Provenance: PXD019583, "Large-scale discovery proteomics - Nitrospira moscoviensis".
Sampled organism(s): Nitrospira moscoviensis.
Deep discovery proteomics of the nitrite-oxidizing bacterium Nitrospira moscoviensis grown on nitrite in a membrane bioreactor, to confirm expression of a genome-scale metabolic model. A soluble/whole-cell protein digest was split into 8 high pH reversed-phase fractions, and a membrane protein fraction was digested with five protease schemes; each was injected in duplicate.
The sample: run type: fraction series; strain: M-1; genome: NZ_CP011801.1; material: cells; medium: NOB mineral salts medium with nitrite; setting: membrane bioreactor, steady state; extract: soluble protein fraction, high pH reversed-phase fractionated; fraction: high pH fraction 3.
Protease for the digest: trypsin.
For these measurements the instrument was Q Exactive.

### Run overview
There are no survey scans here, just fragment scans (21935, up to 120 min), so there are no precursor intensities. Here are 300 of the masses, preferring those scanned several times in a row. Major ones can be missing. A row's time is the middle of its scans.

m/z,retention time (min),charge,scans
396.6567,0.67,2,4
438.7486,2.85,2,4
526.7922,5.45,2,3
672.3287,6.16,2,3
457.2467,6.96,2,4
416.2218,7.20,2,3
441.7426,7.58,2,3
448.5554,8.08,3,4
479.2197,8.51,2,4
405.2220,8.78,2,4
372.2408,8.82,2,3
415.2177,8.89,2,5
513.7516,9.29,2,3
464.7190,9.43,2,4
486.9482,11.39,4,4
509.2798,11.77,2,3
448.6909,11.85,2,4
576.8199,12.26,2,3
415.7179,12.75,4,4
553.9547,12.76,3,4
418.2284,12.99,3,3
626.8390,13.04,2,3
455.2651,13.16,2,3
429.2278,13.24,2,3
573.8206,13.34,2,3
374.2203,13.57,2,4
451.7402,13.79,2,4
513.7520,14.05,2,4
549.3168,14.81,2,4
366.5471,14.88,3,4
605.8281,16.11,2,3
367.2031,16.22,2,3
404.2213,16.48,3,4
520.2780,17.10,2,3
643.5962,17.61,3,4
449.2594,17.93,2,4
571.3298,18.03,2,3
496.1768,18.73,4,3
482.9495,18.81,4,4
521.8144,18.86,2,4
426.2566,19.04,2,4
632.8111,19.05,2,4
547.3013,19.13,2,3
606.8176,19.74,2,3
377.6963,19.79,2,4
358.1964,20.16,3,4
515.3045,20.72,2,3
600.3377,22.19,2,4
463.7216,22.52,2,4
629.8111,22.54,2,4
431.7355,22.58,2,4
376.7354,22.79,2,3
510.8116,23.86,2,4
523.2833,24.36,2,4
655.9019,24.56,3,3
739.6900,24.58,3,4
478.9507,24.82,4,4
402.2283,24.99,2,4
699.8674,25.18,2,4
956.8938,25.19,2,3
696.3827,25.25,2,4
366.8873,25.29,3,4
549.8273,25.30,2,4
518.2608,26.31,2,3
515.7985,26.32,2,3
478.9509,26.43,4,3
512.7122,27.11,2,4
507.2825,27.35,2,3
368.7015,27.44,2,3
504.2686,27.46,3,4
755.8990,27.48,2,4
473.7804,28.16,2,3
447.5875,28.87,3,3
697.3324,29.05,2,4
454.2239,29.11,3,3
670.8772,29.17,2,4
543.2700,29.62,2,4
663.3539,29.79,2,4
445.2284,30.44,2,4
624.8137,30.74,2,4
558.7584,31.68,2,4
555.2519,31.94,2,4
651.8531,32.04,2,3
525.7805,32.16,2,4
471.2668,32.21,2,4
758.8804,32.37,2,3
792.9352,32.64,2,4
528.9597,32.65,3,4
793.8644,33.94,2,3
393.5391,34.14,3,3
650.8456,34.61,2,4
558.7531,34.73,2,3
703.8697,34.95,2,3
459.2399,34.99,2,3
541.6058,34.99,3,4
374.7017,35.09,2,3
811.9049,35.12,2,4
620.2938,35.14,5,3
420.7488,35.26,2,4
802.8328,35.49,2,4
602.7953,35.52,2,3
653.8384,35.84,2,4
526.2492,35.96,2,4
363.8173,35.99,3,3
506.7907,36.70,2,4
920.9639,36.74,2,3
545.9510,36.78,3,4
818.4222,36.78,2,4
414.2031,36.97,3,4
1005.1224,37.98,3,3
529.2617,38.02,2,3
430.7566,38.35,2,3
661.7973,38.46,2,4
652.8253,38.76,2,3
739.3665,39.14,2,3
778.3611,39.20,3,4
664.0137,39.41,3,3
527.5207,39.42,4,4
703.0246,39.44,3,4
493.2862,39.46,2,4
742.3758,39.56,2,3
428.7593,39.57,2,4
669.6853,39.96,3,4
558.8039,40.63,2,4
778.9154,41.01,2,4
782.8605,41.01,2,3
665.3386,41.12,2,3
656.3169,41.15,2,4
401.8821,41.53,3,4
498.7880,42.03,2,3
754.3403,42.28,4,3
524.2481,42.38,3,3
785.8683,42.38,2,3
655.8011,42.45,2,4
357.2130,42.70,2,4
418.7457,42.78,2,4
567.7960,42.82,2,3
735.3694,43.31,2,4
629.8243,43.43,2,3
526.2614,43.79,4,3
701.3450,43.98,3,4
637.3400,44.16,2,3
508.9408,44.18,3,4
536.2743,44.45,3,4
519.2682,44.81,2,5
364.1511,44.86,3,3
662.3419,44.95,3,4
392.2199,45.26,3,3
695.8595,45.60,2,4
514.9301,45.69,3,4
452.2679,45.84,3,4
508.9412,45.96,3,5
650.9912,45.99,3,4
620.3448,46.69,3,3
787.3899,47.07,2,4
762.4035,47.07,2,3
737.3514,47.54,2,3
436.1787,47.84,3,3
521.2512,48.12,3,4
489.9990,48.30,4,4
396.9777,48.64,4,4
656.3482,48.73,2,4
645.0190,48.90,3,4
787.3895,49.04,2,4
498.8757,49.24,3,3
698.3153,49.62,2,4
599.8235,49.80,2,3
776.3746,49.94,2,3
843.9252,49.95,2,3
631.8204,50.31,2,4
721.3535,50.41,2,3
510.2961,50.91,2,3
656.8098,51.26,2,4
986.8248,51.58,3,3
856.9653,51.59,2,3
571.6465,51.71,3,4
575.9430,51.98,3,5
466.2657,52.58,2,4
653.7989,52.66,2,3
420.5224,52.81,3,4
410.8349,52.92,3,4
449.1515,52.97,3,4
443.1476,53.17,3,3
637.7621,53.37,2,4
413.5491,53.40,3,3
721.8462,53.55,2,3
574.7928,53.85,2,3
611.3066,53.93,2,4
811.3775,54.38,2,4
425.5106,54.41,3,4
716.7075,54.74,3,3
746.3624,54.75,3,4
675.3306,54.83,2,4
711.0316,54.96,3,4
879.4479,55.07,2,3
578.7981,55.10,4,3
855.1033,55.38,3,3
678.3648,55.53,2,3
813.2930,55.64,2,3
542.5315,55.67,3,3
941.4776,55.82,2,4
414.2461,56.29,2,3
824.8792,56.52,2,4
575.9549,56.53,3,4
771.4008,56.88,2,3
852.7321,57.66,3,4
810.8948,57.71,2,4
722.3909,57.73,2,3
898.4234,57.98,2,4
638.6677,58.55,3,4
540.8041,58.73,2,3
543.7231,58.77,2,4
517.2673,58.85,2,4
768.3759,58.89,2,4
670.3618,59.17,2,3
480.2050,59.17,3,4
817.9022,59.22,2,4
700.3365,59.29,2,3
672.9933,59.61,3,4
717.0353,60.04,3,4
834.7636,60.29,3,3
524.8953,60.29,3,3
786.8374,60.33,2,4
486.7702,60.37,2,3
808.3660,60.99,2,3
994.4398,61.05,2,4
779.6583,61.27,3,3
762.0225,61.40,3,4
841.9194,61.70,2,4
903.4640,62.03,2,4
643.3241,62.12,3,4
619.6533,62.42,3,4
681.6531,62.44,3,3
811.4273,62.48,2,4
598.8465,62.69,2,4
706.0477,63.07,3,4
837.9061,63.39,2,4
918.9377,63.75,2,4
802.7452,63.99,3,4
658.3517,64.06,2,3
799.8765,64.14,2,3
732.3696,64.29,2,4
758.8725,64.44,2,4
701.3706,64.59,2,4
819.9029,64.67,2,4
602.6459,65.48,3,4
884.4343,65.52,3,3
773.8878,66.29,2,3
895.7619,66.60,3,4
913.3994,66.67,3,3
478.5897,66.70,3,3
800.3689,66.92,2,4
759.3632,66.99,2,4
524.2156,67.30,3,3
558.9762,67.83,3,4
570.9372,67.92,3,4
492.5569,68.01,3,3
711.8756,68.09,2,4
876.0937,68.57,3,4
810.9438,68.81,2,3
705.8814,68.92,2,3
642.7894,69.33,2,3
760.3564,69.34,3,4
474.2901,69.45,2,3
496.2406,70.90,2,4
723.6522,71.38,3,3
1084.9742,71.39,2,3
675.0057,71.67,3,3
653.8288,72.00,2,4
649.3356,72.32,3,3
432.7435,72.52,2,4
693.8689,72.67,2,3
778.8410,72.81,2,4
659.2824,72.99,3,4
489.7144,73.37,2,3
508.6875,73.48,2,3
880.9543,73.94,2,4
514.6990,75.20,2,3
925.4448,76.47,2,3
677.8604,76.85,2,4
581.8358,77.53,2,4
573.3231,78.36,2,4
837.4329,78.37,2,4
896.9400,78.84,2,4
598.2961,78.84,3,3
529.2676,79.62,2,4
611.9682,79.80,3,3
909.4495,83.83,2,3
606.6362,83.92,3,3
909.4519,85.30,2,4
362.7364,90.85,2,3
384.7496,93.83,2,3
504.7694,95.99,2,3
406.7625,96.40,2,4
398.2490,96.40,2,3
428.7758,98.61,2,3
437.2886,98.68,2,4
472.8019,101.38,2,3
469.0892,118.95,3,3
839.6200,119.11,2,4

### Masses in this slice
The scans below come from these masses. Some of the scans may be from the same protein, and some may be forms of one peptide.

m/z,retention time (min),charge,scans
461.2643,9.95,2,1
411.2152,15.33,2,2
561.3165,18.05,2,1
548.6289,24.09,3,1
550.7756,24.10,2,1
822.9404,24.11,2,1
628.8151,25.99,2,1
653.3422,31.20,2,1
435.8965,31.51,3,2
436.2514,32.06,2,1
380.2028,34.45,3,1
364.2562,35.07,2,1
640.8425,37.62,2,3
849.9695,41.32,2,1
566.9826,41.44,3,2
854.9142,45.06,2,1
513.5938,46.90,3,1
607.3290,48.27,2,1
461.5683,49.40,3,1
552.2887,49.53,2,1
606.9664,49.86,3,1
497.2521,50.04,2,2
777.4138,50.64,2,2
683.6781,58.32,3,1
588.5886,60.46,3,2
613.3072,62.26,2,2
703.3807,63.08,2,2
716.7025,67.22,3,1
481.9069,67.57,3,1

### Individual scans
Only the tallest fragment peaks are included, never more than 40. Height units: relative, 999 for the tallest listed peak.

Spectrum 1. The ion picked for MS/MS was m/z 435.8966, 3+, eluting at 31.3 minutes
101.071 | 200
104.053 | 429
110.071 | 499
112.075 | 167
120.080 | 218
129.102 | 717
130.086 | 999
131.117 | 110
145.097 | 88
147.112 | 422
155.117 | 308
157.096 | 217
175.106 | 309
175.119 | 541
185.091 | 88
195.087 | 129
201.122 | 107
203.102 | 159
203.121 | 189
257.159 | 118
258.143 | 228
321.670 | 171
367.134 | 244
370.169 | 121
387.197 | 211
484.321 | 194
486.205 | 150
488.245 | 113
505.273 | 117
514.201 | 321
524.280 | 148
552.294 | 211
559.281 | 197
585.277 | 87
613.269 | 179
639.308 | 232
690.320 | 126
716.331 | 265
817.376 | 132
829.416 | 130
Interpretation: TTADRFPELQK
Certainty: 0.60
Labelled peaks:
101.07 → imm. Q
120.08 → imm. F
129.10 → y1-18
130.09 → y1-17
147.11 → y1
175.11 → a2
185.09 → b2-18
203.10 → b2
257.16 → y2-18
258.14 → y2-17
552.29 → y9^2+
Probable co-eluting peptide: HGGDFVMATPDR/3 at m/z 434.87, with y1 175.12, b2 195.09, b4 367.13, y3 387.20, y4 488.25, b5 514.20, y5 559.28, b6 613.27, y6 690.32

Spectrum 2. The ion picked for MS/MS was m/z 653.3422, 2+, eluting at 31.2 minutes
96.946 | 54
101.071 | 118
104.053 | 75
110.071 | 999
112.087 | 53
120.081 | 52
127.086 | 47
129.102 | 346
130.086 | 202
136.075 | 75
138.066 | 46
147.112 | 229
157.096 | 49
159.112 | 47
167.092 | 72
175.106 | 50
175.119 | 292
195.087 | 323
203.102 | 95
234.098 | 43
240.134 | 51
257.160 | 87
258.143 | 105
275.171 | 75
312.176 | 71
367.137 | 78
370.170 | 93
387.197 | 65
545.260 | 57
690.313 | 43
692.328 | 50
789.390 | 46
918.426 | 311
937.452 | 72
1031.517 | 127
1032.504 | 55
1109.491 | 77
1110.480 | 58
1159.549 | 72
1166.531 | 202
Interpretation: TTADRFPELQK
Certainty: 0.99
Labelled peaks:
101.07 → imm. Q
112.09 → imm. R-17
120.08 → imm. F
129.10 → y1-18
130.09 → y1-17
147.11 → y1
175.11 → a2
203.10 → b2
257.16 → y2-18
258.14 → y2-17
275.17 → y2
545.26 → b5
692.33 → b6
789.39 → b7
918.43 → b8
1031.52 → b9

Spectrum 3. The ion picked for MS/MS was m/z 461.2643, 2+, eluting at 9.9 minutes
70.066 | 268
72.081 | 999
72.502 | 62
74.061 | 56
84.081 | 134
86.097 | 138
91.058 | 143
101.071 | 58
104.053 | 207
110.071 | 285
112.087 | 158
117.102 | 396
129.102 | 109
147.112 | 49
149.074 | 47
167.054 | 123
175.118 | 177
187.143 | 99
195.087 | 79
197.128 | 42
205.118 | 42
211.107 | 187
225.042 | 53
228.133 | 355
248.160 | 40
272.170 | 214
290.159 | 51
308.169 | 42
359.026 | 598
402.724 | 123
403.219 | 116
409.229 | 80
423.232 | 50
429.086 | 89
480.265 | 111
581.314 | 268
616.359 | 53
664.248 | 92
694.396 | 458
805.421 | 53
Interpretation: VQLTAHPR
Certainty: 0.99
Labelled peaks:
70.07 → imm. P
72.08 → imm. V
74.06 → imm. T
86.10 → imm. L/I
101.07 → imm. Q
110.07 → imm. H
112.09 → imm. R-17
175.12 → y1
211.11 → b2-17
228.13 → b2
272.17 → y2
402.72 → y7-18^2+
403.22 → y7-17^2+
409.23 → y3
423.23 → LTAH internal
480.27 → y4
581.31 → y5
694.40 → y6
805.42 → y7-17

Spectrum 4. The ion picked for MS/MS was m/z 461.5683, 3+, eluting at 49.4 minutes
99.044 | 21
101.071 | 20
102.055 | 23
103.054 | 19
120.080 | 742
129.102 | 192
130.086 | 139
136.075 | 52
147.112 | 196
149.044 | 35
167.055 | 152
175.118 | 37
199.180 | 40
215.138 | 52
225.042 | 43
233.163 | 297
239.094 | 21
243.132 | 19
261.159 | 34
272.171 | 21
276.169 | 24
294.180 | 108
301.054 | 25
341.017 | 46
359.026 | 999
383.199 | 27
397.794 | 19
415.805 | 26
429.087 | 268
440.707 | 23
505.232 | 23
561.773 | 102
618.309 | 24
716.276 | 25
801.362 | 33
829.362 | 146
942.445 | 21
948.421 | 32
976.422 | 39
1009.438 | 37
Interpretation: FILEDREGEFK
Certainty: 0.99
Labelled peaks:
102.06 → imm. E
120.08 → imm. F
129.10 → y1-18
130.09 → y1-17
147.11 → y1
215.14 → LE-28 internal
233.16 → a2
243.13 → LE internal
261.16 → b2
276.17 → y2-18
294.18 → y2
383.20 → y6^2+
440.71 → y7^2+
505.23 → y8^2+
561.77 → y9^2+
618.31 → b5

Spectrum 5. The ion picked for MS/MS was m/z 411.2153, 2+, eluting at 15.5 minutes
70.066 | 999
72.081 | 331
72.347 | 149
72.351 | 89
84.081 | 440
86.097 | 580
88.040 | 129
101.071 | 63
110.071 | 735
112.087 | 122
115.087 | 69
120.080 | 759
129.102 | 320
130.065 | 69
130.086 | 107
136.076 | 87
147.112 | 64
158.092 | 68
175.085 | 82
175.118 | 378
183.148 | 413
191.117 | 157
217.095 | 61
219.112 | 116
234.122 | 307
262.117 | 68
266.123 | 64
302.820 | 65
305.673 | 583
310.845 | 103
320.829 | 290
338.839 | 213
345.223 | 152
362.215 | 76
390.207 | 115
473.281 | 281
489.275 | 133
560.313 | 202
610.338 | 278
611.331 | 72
Interpretation: NFAVSQR
Certainty: 0.95
Labelled peaks:
72.08 → imm. V
101.07 → imm. Q
112.09 → imm. R-17
120.08 → imm. F
158.09 → y1-17
175.12 → y1
234.12 → a2
262.12 → b2
390.21 → y3
489.28 → y4
560.31 → y5

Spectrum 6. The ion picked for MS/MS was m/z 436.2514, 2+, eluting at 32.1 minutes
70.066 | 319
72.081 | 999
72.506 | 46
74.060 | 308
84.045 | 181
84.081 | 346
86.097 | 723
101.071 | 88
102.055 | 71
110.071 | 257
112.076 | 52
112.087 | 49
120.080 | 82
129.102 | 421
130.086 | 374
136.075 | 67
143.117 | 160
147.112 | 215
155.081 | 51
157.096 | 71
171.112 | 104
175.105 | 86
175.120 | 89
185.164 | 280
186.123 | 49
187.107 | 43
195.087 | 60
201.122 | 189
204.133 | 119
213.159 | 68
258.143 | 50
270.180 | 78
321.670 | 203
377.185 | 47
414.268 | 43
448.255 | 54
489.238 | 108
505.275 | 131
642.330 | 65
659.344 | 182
Interpretation: VLGIGEAGR
Certainty: 0.95
Labelled peaks:
72.08 → imm. V
84.05 → imm. E-18
86.10 → imm. L/I
102.06 → imm. E
112.09 → imm. R-17
143.12 → LG-28 internal
171.11 → LG internal
175.12 → y1
185.16 → a2
213.16 → b2
270.18 → b3
489.24 → y5
659.34 → y7

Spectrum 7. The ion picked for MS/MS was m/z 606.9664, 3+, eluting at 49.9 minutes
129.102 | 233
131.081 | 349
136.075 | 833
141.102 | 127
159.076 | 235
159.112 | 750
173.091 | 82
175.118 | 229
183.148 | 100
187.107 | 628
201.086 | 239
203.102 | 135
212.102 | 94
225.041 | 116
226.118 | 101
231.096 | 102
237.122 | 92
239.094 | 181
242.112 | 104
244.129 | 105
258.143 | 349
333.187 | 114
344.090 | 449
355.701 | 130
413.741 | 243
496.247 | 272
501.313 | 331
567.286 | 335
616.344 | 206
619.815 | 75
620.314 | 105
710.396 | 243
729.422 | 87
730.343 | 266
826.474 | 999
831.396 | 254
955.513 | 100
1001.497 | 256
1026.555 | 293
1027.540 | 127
Interpretation: SATESVDKGLTYAYTGR
Certainty: 0.99
Labelled peaks:
131.08 → a2
136.08 → imm. Y
159.08 → b2
175.12 → y1
242.11 → b3-18
333.19 → y3
496.25 → y4
567.29 → y5
730.34 → y6
831.40 → y7
1001.50 → y9
Probable co-eluting peptide: SVAEPLDGGLVR/2 at m/z 606.83, with b2 187.11, b3 258.14, y5 501.31, y7 729.42, y8 826.47, y9 955.51, y10 1026.56

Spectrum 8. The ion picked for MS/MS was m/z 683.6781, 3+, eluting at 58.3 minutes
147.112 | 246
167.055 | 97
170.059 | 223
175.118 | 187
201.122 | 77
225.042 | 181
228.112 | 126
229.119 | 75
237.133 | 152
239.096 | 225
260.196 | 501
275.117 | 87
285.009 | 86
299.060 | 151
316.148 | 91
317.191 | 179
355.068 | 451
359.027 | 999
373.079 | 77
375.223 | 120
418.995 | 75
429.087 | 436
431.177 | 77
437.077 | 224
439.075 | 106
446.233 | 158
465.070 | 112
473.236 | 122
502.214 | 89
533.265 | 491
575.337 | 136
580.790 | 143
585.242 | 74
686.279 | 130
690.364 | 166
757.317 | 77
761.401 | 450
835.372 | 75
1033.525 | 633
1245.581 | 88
Interpretation: unknown

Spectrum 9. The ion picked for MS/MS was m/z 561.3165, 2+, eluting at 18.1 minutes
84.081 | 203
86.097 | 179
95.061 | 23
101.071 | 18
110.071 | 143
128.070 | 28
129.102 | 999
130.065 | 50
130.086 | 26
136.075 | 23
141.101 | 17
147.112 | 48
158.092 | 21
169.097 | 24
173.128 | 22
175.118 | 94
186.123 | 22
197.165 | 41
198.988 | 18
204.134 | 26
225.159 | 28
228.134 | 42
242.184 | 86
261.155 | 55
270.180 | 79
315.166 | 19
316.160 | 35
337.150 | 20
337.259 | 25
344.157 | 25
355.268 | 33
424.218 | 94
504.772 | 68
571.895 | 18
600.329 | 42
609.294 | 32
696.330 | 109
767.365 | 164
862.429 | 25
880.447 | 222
Interpretation: IKLASGQYGGK
Certainty: 0.99
Labelled peaks:
84.08 → imm. K-17
86.10 → imm. L/I
101.07 → imm. Q
129.10 → y1-18
130.09 → y1-17
136.08 → imm. Y
147.11 → y1
186.12 → y2-18
204.13 → y2
225.16 → b2-17
242.18 → b2
261.16 → y3
337.26 → b3-18
344.16 → ASGQ internal
355.27 → b3
424.22 → y4
504.77 → y10^2+
609.29 → y6
696.33 → y7
767.37 → y8
862.43 → y9-18
880.45 → y9

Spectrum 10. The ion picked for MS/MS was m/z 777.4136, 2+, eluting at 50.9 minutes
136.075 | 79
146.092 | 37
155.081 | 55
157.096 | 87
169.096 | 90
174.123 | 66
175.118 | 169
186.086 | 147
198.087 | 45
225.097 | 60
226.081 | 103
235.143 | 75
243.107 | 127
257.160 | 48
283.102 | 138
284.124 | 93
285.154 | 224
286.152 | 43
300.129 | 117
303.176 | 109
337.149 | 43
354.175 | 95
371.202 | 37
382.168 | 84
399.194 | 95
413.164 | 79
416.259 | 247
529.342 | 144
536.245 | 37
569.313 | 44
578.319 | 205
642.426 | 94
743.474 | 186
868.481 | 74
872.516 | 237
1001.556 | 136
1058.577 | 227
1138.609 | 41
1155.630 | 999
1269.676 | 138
Interpretation: VGQNPGEETLILQR
Certainty: 0.99
Labelled peaks:
155.08 → PG internal
157.10 → b2
175.12 → y1
186.09 → GQ internal
243.11 → QN internal
257.16 → a3
284.12 → PGE internal
285.15 → b3
286.15 → y2-17
300.13 → GQN internal
303.18 → y2
371.20 → a4
382.17 → b4-17
399.19 → b4
413.16 → PGEE internal
416.26 → y3
529.34 → y4
536.25 → b6-17
569.31 → y10-18^2+
578.32 → y10^2+
642.43 → y5
743.47 → y6
872.52 → y7
1001.56 → y8
1058.58 → y9
1138.61 → y10-17
1155.63 → y10
1269.68 → y11

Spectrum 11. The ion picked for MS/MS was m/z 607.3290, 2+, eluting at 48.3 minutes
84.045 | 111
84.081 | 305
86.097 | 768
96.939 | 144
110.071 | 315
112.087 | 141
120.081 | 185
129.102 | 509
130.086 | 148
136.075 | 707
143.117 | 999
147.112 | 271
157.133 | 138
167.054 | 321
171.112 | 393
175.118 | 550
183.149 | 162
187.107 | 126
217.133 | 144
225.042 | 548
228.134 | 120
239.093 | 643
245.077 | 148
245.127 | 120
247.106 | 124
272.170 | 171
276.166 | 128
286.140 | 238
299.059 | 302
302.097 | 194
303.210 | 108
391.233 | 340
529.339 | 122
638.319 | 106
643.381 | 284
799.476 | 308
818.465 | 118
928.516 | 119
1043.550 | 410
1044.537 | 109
Interpretation: AVDEGVNLLQR
Certainty: 0.99
Labelled peaks:
84.05 → imm. E-18
86.10 → imm. L/I
112.09 → imm. R-17
143.12 → a2
171.11 → b2
175.12 → y1
286.14 → b3
302.10 → DEG internal
529.34 → y4
643.38 → y5
799.48 → y7
928.52 → y8
1043.55 → y9

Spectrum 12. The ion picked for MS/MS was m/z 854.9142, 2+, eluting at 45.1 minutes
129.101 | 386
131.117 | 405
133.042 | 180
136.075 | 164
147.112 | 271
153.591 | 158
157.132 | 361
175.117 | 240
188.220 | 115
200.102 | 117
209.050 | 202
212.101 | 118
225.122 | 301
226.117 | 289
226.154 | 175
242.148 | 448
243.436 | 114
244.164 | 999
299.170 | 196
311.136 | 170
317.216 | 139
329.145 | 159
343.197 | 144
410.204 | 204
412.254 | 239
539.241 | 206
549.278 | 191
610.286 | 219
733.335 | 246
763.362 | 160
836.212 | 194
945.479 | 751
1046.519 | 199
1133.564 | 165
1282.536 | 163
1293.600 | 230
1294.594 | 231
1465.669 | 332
Interpretation: no peptide assigned

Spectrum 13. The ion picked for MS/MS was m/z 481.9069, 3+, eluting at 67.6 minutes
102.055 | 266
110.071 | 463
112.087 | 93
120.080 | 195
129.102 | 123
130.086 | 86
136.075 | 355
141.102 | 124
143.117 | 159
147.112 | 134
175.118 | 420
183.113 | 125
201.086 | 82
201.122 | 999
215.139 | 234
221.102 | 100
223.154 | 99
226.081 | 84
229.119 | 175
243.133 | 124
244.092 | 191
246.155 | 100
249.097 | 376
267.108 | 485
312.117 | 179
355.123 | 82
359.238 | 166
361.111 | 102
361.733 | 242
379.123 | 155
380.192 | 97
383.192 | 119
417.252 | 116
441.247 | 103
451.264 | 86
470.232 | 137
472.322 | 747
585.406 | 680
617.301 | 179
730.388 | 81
Interpretation: DLLENELFGHEK
Certainty: 0.90
Labelled peaks:
102.06 → imm. E
110.07 → imm. H
120.08 → imm. F
129.10 → y1-18
130.09 → y1-17
147.11 → y1
201.12 → a2
229.12 → b2
470.23 → y4
617.30 → y5
730.39 → y6

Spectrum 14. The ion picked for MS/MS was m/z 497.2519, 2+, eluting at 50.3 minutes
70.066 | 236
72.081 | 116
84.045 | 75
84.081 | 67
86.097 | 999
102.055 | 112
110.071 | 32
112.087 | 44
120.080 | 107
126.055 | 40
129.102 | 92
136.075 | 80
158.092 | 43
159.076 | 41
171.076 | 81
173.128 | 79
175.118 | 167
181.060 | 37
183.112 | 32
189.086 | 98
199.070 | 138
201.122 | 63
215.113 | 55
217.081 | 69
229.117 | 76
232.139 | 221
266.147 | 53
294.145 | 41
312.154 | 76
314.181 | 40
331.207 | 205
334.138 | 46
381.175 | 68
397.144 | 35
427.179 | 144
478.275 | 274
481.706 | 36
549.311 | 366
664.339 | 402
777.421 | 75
Interpretation: ESLDAFVGR
Certainty: 0.99
Labelled peaks:
72.08 → imm. V
84.05 → imm. E-18
86.10 → imm. L/I
102.06 → a1
112.09 → imm. R-17
120.08 → imm. F
158.09 → y1-17
173.13 → SL-28 internal
175.12 → y1
183.11 → SL-18 internal
189.09 → a2
199.07 → b2-18
201.12 → SL internal
215.11 → y2-17
217.08 → b2
229.12 → LD internal
232.14 → y2
312.15 → b3-18
314.18 → y3-17
331.21 → y3
334.14 → DAF internal
427.18 → b4-18
478.28 → y4
549.31 → y5
664.34 → y6
777.42 → y7

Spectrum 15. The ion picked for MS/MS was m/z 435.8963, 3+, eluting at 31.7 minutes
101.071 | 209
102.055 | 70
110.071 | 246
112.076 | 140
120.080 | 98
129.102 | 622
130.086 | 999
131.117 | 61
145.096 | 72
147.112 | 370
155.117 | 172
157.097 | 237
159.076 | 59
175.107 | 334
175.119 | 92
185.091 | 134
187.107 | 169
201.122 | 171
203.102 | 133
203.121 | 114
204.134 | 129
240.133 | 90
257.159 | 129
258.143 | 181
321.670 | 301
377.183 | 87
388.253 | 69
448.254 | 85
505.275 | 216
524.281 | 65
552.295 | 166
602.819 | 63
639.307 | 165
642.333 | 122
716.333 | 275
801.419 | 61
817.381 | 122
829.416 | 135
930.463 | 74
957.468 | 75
Interpretation: TTADRFPELQK
Certainty: 0.90
Labelled peaks:
101.07 → imm. Q
102.06 → imm. E
120.08 → imm. F
129.10 → y1-18
130.09 → y1-17
147.11 → y1
175.11 → a2
185.09 → b2-18
203.10 → b2
257.16 → y2-18
258.14 → y2-17
388.25 → y3
552.30 → y9^2+
602.82 → y10^2+

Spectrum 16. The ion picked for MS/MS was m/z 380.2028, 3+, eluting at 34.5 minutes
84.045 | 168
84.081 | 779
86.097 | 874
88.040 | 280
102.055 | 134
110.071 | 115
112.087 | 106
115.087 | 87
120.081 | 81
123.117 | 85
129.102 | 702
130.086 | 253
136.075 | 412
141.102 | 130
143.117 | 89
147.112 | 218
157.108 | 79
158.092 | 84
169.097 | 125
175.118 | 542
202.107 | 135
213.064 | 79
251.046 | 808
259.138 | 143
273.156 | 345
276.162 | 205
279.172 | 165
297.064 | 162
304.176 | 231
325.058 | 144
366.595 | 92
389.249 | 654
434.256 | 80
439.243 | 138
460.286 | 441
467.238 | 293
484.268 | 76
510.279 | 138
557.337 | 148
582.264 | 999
Interpretation: RFYDPALTR
Certainty: 0.99
Labelled peaks:
86.10 → imm. L/I
88.04 → imm. D
112.09 → imm. R-17
120.08 → imm. F
136.08 → imm. Y
141.10 → PA-28 internal
157.11 → y1-18
158.09 → y1-17
169.10 → PA internal
175.12 → y1
259.14 → y2-17
276.16 → y2
279.17 → y5^2+
304.18 → b2
389.25 → y3
439.24 → a3
460.29 → y4
467.24 → b3
557.34 → y5
582.26 → b4

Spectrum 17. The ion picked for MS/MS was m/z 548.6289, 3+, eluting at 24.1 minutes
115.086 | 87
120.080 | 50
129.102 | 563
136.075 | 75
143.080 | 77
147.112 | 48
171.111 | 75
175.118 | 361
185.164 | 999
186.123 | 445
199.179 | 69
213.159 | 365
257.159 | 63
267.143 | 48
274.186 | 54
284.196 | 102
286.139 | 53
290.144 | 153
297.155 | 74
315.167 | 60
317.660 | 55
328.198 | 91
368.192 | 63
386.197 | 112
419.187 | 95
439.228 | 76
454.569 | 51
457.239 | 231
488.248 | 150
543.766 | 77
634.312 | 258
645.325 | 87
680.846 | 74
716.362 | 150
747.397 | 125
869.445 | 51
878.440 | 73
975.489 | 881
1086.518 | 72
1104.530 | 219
Interpretation: LVAAGKEPMLSKEDR
Certainty: 0.99
Labelled peaks:
115.09 → AA-28 internal
143.08 → AA internal
171.11 → VA internal
175.12 → y1
185.16 → a2
186.12 → GK internal
213.16 → b2
257.16 → AGK internal
284.20 → b3
290.14 → y2
297.16 → GKE-18 internal
315.17 → GKE internal
317.66 → y5^2+
328.20 → AAGK internal
419.19 → y3
488.25 → y8^2+
543.77 → y9-18^2+
634.31 → y5
645.33 → y11^2+
680.85 → y12^2+
716.36 → y13^2+
747.40 → y6
878.44 → y7
975.49 → y8
1086.52 → y9-18
1104.53 → y9

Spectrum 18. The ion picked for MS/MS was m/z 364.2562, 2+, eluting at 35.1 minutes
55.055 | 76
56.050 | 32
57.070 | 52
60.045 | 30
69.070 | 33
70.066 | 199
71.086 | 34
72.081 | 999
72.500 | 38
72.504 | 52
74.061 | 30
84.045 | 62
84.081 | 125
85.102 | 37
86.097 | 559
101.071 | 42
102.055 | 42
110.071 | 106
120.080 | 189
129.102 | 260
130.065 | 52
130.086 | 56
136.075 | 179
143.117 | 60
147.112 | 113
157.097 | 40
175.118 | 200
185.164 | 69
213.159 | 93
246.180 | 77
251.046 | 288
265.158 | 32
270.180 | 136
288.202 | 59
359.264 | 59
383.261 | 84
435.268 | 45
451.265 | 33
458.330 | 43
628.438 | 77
Interpretation: VGIVLVK
Certainty: 0.99
Labelled peaks:
72.08 → imm. V
84.08 → imm. K-17
86.10 → imm. L/I
129.10 → a2
130.09 → y1-17
147.11 → y1
157.10 → b2
185.16 → IV-28 internal
213.16 → IV internal
246.18 → y2
270.18 → b3
359.26 → y3
383.26 → GIVL internal
458.33 → y4
628.44 → y6

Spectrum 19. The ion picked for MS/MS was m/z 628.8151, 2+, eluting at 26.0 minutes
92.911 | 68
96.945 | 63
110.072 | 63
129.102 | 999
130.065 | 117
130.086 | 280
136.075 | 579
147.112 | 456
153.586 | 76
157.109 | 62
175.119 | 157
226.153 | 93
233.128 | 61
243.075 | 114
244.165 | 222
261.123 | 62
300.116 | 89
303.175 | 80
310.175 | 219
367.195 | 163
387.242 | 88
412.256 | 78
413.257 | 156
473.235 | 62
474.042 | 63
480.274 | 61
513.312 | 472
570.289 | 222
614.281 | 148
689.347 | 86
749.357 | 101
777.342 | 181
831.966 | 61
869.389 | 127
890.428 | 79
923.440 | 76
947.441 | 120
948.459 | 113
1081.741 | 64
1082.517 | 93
Interpretation: REEAQYLGYK
Certainty: 0.99
Labelled peaks:
129.10 → y1-18
130.09 → y1-17
136.08 → imm. Y
147.11 → y1
310.18 → y2
367.20 → y3
480.27 → y4
614.28 → b5
777.34 → b6
890.43 → b7
947.44 → b8
1082.52 → y9-18

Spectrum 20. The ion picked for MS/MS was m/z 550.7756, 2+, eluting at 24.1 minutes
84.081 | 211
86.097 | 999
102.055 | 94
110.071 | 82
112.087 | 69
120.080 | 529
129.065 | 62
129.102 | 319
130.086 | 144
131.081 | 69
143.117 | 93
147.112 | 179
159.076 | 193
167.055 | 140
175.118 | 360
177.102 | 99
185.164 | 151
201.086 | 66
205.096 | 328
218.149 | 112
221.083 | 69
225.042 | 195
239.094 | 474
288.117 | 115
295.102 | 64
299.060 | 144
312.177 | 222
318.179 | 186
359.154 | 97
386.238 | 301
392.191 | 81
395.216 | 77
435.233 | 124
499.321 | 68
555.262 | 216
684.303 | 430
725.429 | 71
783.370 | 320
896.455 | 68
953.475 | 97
Interpretation: FGLVENEHR
Certainty: 0.99
Labelled peaks:
86.10 → imm. L/I
102.06 → imm. E
110.07 → imm. H
112.09 → imm. R-17
120.08 → imm. F
175.12 → y1
177.10 → a2
205.10 → b2
312.18 → y2
318.18 → b3
392.19 → y6^2+
555.26 → y4
684.30 → y5
783.37 → y6
896.46 → y7
953.48 → y8
Probable co-eluting peptide: TGEALKIPAAK/2 at m/z 549.83, with y1 147.11, b2 159.08, y2 218.15, b3 288.12, b4 359.15, y4 386.24, y5 499.32

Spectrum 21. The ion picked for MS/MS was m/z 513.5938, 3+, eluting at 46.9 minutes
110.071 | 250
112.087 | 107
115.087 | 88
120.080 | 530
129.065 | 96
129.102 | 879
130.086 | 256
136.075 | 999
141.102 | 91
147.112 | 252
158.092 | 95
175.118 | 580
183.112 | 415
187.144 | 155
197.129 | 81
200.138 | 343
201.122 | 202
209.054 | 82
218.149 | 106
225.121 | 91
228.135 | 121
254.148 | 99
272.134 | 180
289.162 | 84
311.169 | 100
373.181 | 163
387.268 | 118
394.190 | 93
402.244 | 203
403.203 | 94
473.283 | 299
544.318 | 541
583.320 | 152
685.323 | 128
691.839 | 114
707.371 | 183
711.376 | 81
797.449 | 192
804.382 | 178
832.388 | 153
Interpretation: GVDREQFYAAINR
Certainty: 0.99
Labelled peaks:
112.09 → imm. R-17
120.08 → imm. F
129.10 → a2
136.08 → imm. Y
158.09 → y1-17
175.12 → y1
200.14 → IN-28 internal
228.14 → IN internal
272.13 → y2-17
289.16 → y2
402.24 → y3
473.28 → y4
544.32 → y5
685.32 → b6
691.84 → y11^2+
707.37 → y6
832.39 → b7

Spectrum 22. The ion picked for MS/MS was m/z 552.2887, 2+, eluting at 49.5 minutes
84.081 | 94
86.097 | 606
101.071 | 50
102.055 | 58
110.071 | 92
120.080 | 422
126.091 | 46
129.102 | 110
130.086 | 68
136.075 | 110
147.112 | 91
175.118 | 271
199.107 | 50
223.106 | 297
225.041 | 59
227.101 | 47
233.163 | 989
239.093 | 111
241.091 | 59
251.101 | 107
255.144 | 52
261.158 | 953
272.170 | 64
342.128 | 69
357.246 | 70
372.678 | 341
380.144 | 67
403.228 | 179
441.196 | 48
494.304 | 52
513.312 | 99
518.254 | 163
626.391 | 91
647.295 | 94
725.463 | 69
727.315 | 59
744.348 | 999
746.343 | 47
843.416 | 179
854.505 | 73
Interpretation: LFVPEDVER
Certainty: 0.99
Labelled peaks:
86.10 → imm. L/I
102.06 → imm. E
120.08 → imm. F
175.12 → y1
199.11 → PE-28 internal
227.10 → PE internal
233.16 → a2
261.16 → b2
342.13 → PED internal
372.68 → y6^2+
403.23 → y3
441.20 → VPED internal
518.25 → y4
647.30 → y5
727.32 → y6-17
744.35 → y6
843.42 → y7
Probable co-eluting peptide: SYEVLLQPR/2 at m/z 552.80, with b2 251.10, y2 272.17, b3 380.14, y4 513.31, y5 626.39, y6 725.46, y7 854.51

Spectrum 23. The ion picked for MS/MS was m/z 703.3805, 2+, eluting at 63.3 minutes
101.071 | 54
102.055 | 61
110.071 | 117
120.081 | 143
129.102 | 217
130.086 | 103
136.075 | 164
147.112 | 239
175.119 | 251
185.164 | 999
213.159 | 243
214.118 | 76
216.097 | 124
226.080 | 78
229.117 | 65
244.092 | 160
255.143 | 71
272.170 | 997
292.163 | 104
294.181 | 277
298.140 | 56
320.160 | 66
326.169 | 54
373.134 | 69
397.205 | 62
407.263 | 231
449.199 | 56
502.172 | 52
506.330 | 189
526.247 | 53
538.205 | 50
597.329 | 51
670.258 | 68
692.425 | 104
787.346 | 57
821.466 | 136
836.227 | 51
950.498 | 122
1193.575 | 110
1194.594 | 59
Interpretation: LVNEEESVVLFK
Certainty: 0.99
Labelled peaks:
102.06 → imm. E
120.08 → imm. F
129.10 → y1-18
130.09 → y1-17
147.11 → y1
185.16 → a2
213.16 → b2
214.12 → VN internal
216.10 → NE-28 internal
226.08 → NE-18 internal
244.09 → NE internal
294.18 → y2
373.13 → NEE internal
407.26 → y3
502.17 → NEEE internal
506.33 → y4
692.43 → y6
821.47 → y7

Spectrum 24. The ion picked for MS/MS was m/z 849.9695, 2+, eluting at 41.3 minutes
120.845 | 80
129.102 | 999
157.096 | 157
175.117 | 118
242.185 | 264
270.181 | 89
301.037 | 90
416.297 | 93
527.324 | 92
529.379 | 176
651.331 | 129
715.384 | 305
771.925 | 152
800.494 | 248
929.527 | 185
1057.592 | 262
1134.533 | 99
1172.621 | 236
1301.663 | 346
Interpretation: GVLKEDQEGVDILRK
Certainty: 0.99
Labelled peaks:
129.10 → a2
157.10 → b2
242.19 → a3
270.18 → b3
416.30 → y3
527.32 → b5
529.38 → y4
651.33 → y11^2+
715.38 → y12^2+
771.93 → y13^2+
800.49 → y7
929.53 → y8
1057.59 → y9
1172.62 → y10
1301.66 → y11

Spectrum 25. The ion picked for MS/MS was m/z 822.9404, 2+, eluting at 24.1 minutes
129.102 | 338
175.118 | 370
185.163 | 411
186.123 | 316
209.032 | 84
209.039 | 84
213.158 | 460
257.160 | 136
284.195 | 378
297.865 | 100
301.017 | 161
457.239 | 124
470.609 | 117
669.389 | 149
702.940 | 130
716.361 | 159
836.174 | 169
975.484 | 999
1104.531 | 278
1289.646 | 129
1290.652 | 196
Interpretation: LVAAGKEPMLSKEDR selected as M+1
Certainty: 0.90
Labelled peaks:
175.12 → y1
185.16 → a2
186.12 → GK internal
213.16 → b2
257.16 → AGK internal
284.20 → b3
669.39 → b7
716.36 → y13^2+
975.48 → y8
1104.53 → y9
1289.65 → y11
1290.65 → y11 iso1

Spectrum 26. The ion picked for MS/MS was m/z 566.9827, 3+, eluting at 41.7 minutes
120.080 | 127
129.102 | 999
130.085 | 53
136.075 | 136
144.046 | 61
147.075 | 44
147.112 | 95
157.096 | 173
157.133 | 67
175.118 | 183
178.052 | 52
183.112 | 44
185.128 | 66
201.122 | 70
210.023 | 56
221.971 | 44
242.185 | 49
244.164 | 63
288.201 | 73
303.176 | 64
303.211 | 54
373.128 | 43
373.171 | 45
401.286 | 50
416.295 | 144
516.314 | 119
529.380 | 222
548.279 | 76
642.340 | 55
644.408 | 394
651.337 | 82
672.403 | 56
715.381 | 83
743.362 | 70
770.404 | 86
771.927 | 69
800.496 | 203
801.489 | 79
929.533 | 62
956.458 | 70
The same neutral mass as scan 24, at another charge and at about the same time. The peaks in common include scan 24's b2, y3, y4, y7, y8, y11^2+, y12^2+ and y13^2+.
Interpretation: GVLKEDQEGVDILRK
Certainty: 0.99
Labelled peaks:
129.10 → a2
130.09 → y1-17
147.11 → y1
157.10 → b2
242.19 → a3
303.21 → y2
373.17 → KED internal
416.30 → y3
529.38 → y4
642.34 → b6
644.41 → y5
651.34 → y11^2+
715.38 → y12^2+
770.40 → b7
771.93 → y13^2+
800.50 → y7
929.53 → y8
956.46 → b9

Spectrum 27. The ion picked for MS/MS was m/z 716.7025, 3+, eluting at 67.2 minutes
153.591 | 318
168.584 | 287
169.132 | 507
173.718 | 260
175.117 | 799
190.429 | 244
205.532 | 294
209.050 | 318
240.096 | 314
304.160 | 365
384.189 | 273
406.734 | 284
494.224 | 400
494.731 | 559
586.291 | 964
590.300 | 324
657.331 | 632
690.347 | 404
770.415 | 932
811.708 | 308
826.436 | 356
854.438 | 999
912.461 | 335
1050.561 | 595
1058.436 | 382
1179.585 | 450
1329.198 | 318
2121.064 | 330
Interpretation: DDVARPSLPVEQALANAPER
Certainty: 0.90
Labelled peaks:
175.12 → y1
304.16 → y2
384.19 → y3-17
586.29 → y5
590.30 → b11^2+
657.33 → y6
770.42 → y7
826.44 → a8
854.44 → b8
1050.56 → b10
1179.59 → b11

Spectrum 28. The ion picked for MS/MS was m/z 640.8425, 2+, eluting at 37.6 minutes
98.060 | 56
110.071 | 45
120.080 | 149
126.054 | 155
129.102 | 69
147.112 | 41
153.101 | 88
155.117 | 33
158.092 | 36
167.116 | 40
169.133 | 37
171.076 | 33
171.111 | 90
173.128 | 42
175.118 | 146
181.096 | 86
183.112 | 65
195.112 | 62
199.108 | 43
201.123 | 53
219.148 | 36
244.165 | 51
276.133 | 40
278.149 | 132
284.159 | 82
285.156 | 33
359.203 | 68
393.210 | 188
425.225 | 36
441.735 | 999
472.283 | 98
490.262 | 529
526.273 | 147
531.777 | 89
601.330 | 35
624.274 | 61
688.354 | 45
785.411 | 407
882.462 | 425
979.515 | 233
Interpretation: LSTPPPSELPSR
Certainty: 0.99
Labelled peaks:
158.09 → y1-17
167.12 → PP-28 internal
171.11 → TP-28 internal
173.13 → a2
175.12 → y1
181.10 → TP-18 internal
183.11 → b2-18
195.11 → PP internal
199.11 → TP internal
201.12 → b2
284.16 → b3-18
359.20 → y3
393.21 → y7^2+
441.74 → y8^2+
472.28 → y4
490.26 → y9^2+
531.78 → y10-18^2+
601.33 → y5
688.35 → y6
785.41 → y7
882.46 → y8
979.52 → y9

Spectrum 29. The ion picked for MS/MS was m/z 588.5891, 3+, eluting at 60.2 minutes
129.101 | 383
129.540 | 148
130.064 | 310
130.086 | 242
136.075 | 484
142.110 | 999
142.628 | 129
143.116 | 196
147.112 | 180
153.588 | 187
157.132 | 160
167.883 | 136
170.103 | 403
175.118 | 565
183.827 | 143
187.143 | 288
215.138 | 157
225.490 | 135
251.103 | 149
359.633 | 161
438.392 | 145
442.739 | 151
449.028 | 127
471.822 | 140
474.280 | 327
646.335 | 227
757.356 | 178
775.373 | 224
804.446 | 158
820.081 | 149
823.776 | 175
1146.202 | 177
Interpretation: unidentified

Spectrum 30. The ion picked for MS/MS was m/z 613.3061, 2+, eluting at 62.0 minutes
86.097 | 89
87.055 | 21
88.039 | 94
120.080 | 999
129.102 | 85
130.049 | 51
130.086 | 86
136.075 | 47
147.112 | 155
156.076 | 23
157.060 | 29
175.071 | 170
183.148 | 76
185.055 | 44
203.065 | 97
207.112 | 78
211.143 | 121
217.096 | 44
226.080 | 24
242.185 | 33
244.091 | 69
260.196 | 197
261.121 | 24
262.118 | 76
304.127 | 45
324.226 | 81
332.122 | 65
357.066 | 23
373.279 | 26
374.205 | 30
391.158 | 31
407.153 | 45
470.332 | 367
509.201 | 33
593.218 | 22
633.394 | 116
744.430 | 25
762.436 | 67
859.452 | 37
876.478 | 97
Interpretation: DSFNEYPILK
Certainty: 0.99
Labelled peaks:
86.10 → imm. L/I
87.06 → imm. N
88.04 → a1
120.08 → imm. F
129.10 → y1-18
130.09 → y1-17
136.08 → imm. Y
147.11 → y1
175.07 → a2
183.15 → PI-28 internal
185.06 → b2-18
203.07 → b2
211.14 → PI internal
226.08 → NE-18 internal
242.19 → y2-18
244.09 → NE internal
260.20 → y2
261.12 → YP internal
262.12 → FN internal
324.23 → PIL internal
332.12 → b3-18
373.28 → y3
374.21 → YPI internal
391.16 → FNE internal
407.15 → NEY internal
470.33 → y4
593.22 → b5
633.39 → y5
744.43 → y6-18
762.44 → y6
859.45 → y7-17
876.48 → y7

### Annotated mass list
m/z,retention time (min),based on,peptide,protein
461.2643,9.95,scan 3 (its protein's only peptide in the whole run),VQLTAHPR,exbD (rests on one peptide)
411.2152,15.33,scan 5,NFAVSQR,purA
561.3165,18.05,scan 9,IKLASGQYGGK,rplT
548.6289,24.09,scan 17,LVAAGKEPMLSKEDR,Uncharacterized protein (A0A0K2GGQ6)
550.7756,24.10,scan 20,FGLVENEHR,yfdZ
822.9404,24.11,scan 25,LVAAGKEPMLSKEDR selected as M+1,Uncharacterized protein (A0A0K2GGQ6)
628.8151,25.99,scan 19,REEAQYLGYK,Metal-dependent carboxypeptidase (A0A0K2G9S9)
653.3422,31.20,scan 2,TTADRFPELQK,Divalent-cation tolerance protein CutA (Modular protein) (A0A0K2GHU8)
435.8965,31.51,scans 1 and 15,TTADRFPELQK,Divalent-cation tolerance protein CutA (Modular protein) (A0A0K2GHU8)
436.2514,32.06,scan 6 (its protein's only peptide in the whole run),VLGIGEAGR,Nitrogen regulatory protein P-II (A0A0K2GD98) (rests on one peptide)
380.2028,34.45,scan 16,RFYDPALTR,Uncharacterized protein (A0A0K2GGQ6)
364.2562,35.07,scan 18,VGIVLVK,Uncharacterized protein (A0A0K2GGQ6)
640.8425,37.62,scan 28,LSTPPPSELPSR,Putative phytochrome sensor protein (A0A0K2G7K2)
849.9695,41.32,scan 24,GVLKEDQEGVDILRK,Uncharacterized protein (A0A0K2GGQ6)
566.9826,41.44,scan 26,GVLKEDQEGVDILRK,Uncharacterized protein (A0A0K2GGQ6)
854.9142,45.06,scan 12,not assigned,-
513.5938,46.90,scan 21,GVDREQFYAAINR,Metal-dependent carboxypeptidase (A0A0K2G9S9)
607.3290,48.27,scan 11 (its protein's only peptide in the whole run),AVDEGVNLLQR,LA2681-like HEPN domain-containing protein (A0A0K2GBN3) (rests on one peptide)
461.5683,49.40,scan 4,FILEDREGEFK,Uncharacterized protein (A0A0K2GGQ6)
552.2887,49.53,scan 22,LFVPEDVER,Putative phytochrome sensor protein (A0A0K2G7K2)
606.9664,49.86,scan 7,SATESVDKGLTYAYTGR,rplT
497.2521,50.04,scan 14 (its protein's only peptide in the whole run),ESLDAFVGR,phoU (rests on one peptide)
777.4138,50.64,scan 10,VGQNPGEETLILQR,Uncharacterized protein (A0A0K2GGQ6)
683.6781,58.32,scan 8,not assigned,-
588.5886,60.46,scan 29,not assigned,-
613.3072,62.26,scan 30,DSFNEYPILK,Uncharacterized protein (A0A0K2GGQ6)
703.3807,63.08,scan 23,LVNEEESVVLFK,Divalent-cation tolerance protein CutA (Modular protein) (A0A0K2GHU8)
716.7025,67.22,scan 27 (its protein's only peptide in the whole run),DDVARPSLPVEQALANAPER,gatC (rests on one peptide)
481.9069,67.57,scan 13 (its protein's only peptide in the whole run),DLLENELFGHEK,Sigma-54 dependent transcriptional regulator (A0A0K2GEB8) (rests on one peptide)

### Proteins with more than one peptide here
- Scans 2, 15 and 23: 2 peptides of Divalent-cation tolerance protein CutA (Modular protein) (NITMOv2_4163, A0A0K2GHU8). These scans cover residues 80-102 of its 140 residues. Scan 1 may belong here too.
- Scans 4, 10, 16, 17, 18, 24, 25, 26 and 30: 7 peptides of Uncharacterized protein (NITMOv2_3627, A0A0K2GGQ6). These scans cover residues 44-54, 72-81, 84-105, 133-141, 166-179 and 192-206 of its 332 residues.
- Scans 7 and 9: 2 peptides of Large ribosomal subunit protein bL20 (rplT, A0A0K2G7B9). These scans cover residues 18-28 and 34-50 of its 122 residues.
- Scans 19 and 21: 2 peptides of Metal-dependent carboxypeptidase (NITMOv2_0918, A0A0K2G9S9). These scans cover residues 150-159 and 338-350 of its 510 residues.
- Scans 22 and 28: 2 peptides of Putative phytochrome sensor protein (NITMOv2_0464, A0A0K2G7K2). These scans cover residues 139-159 of its 460 residues.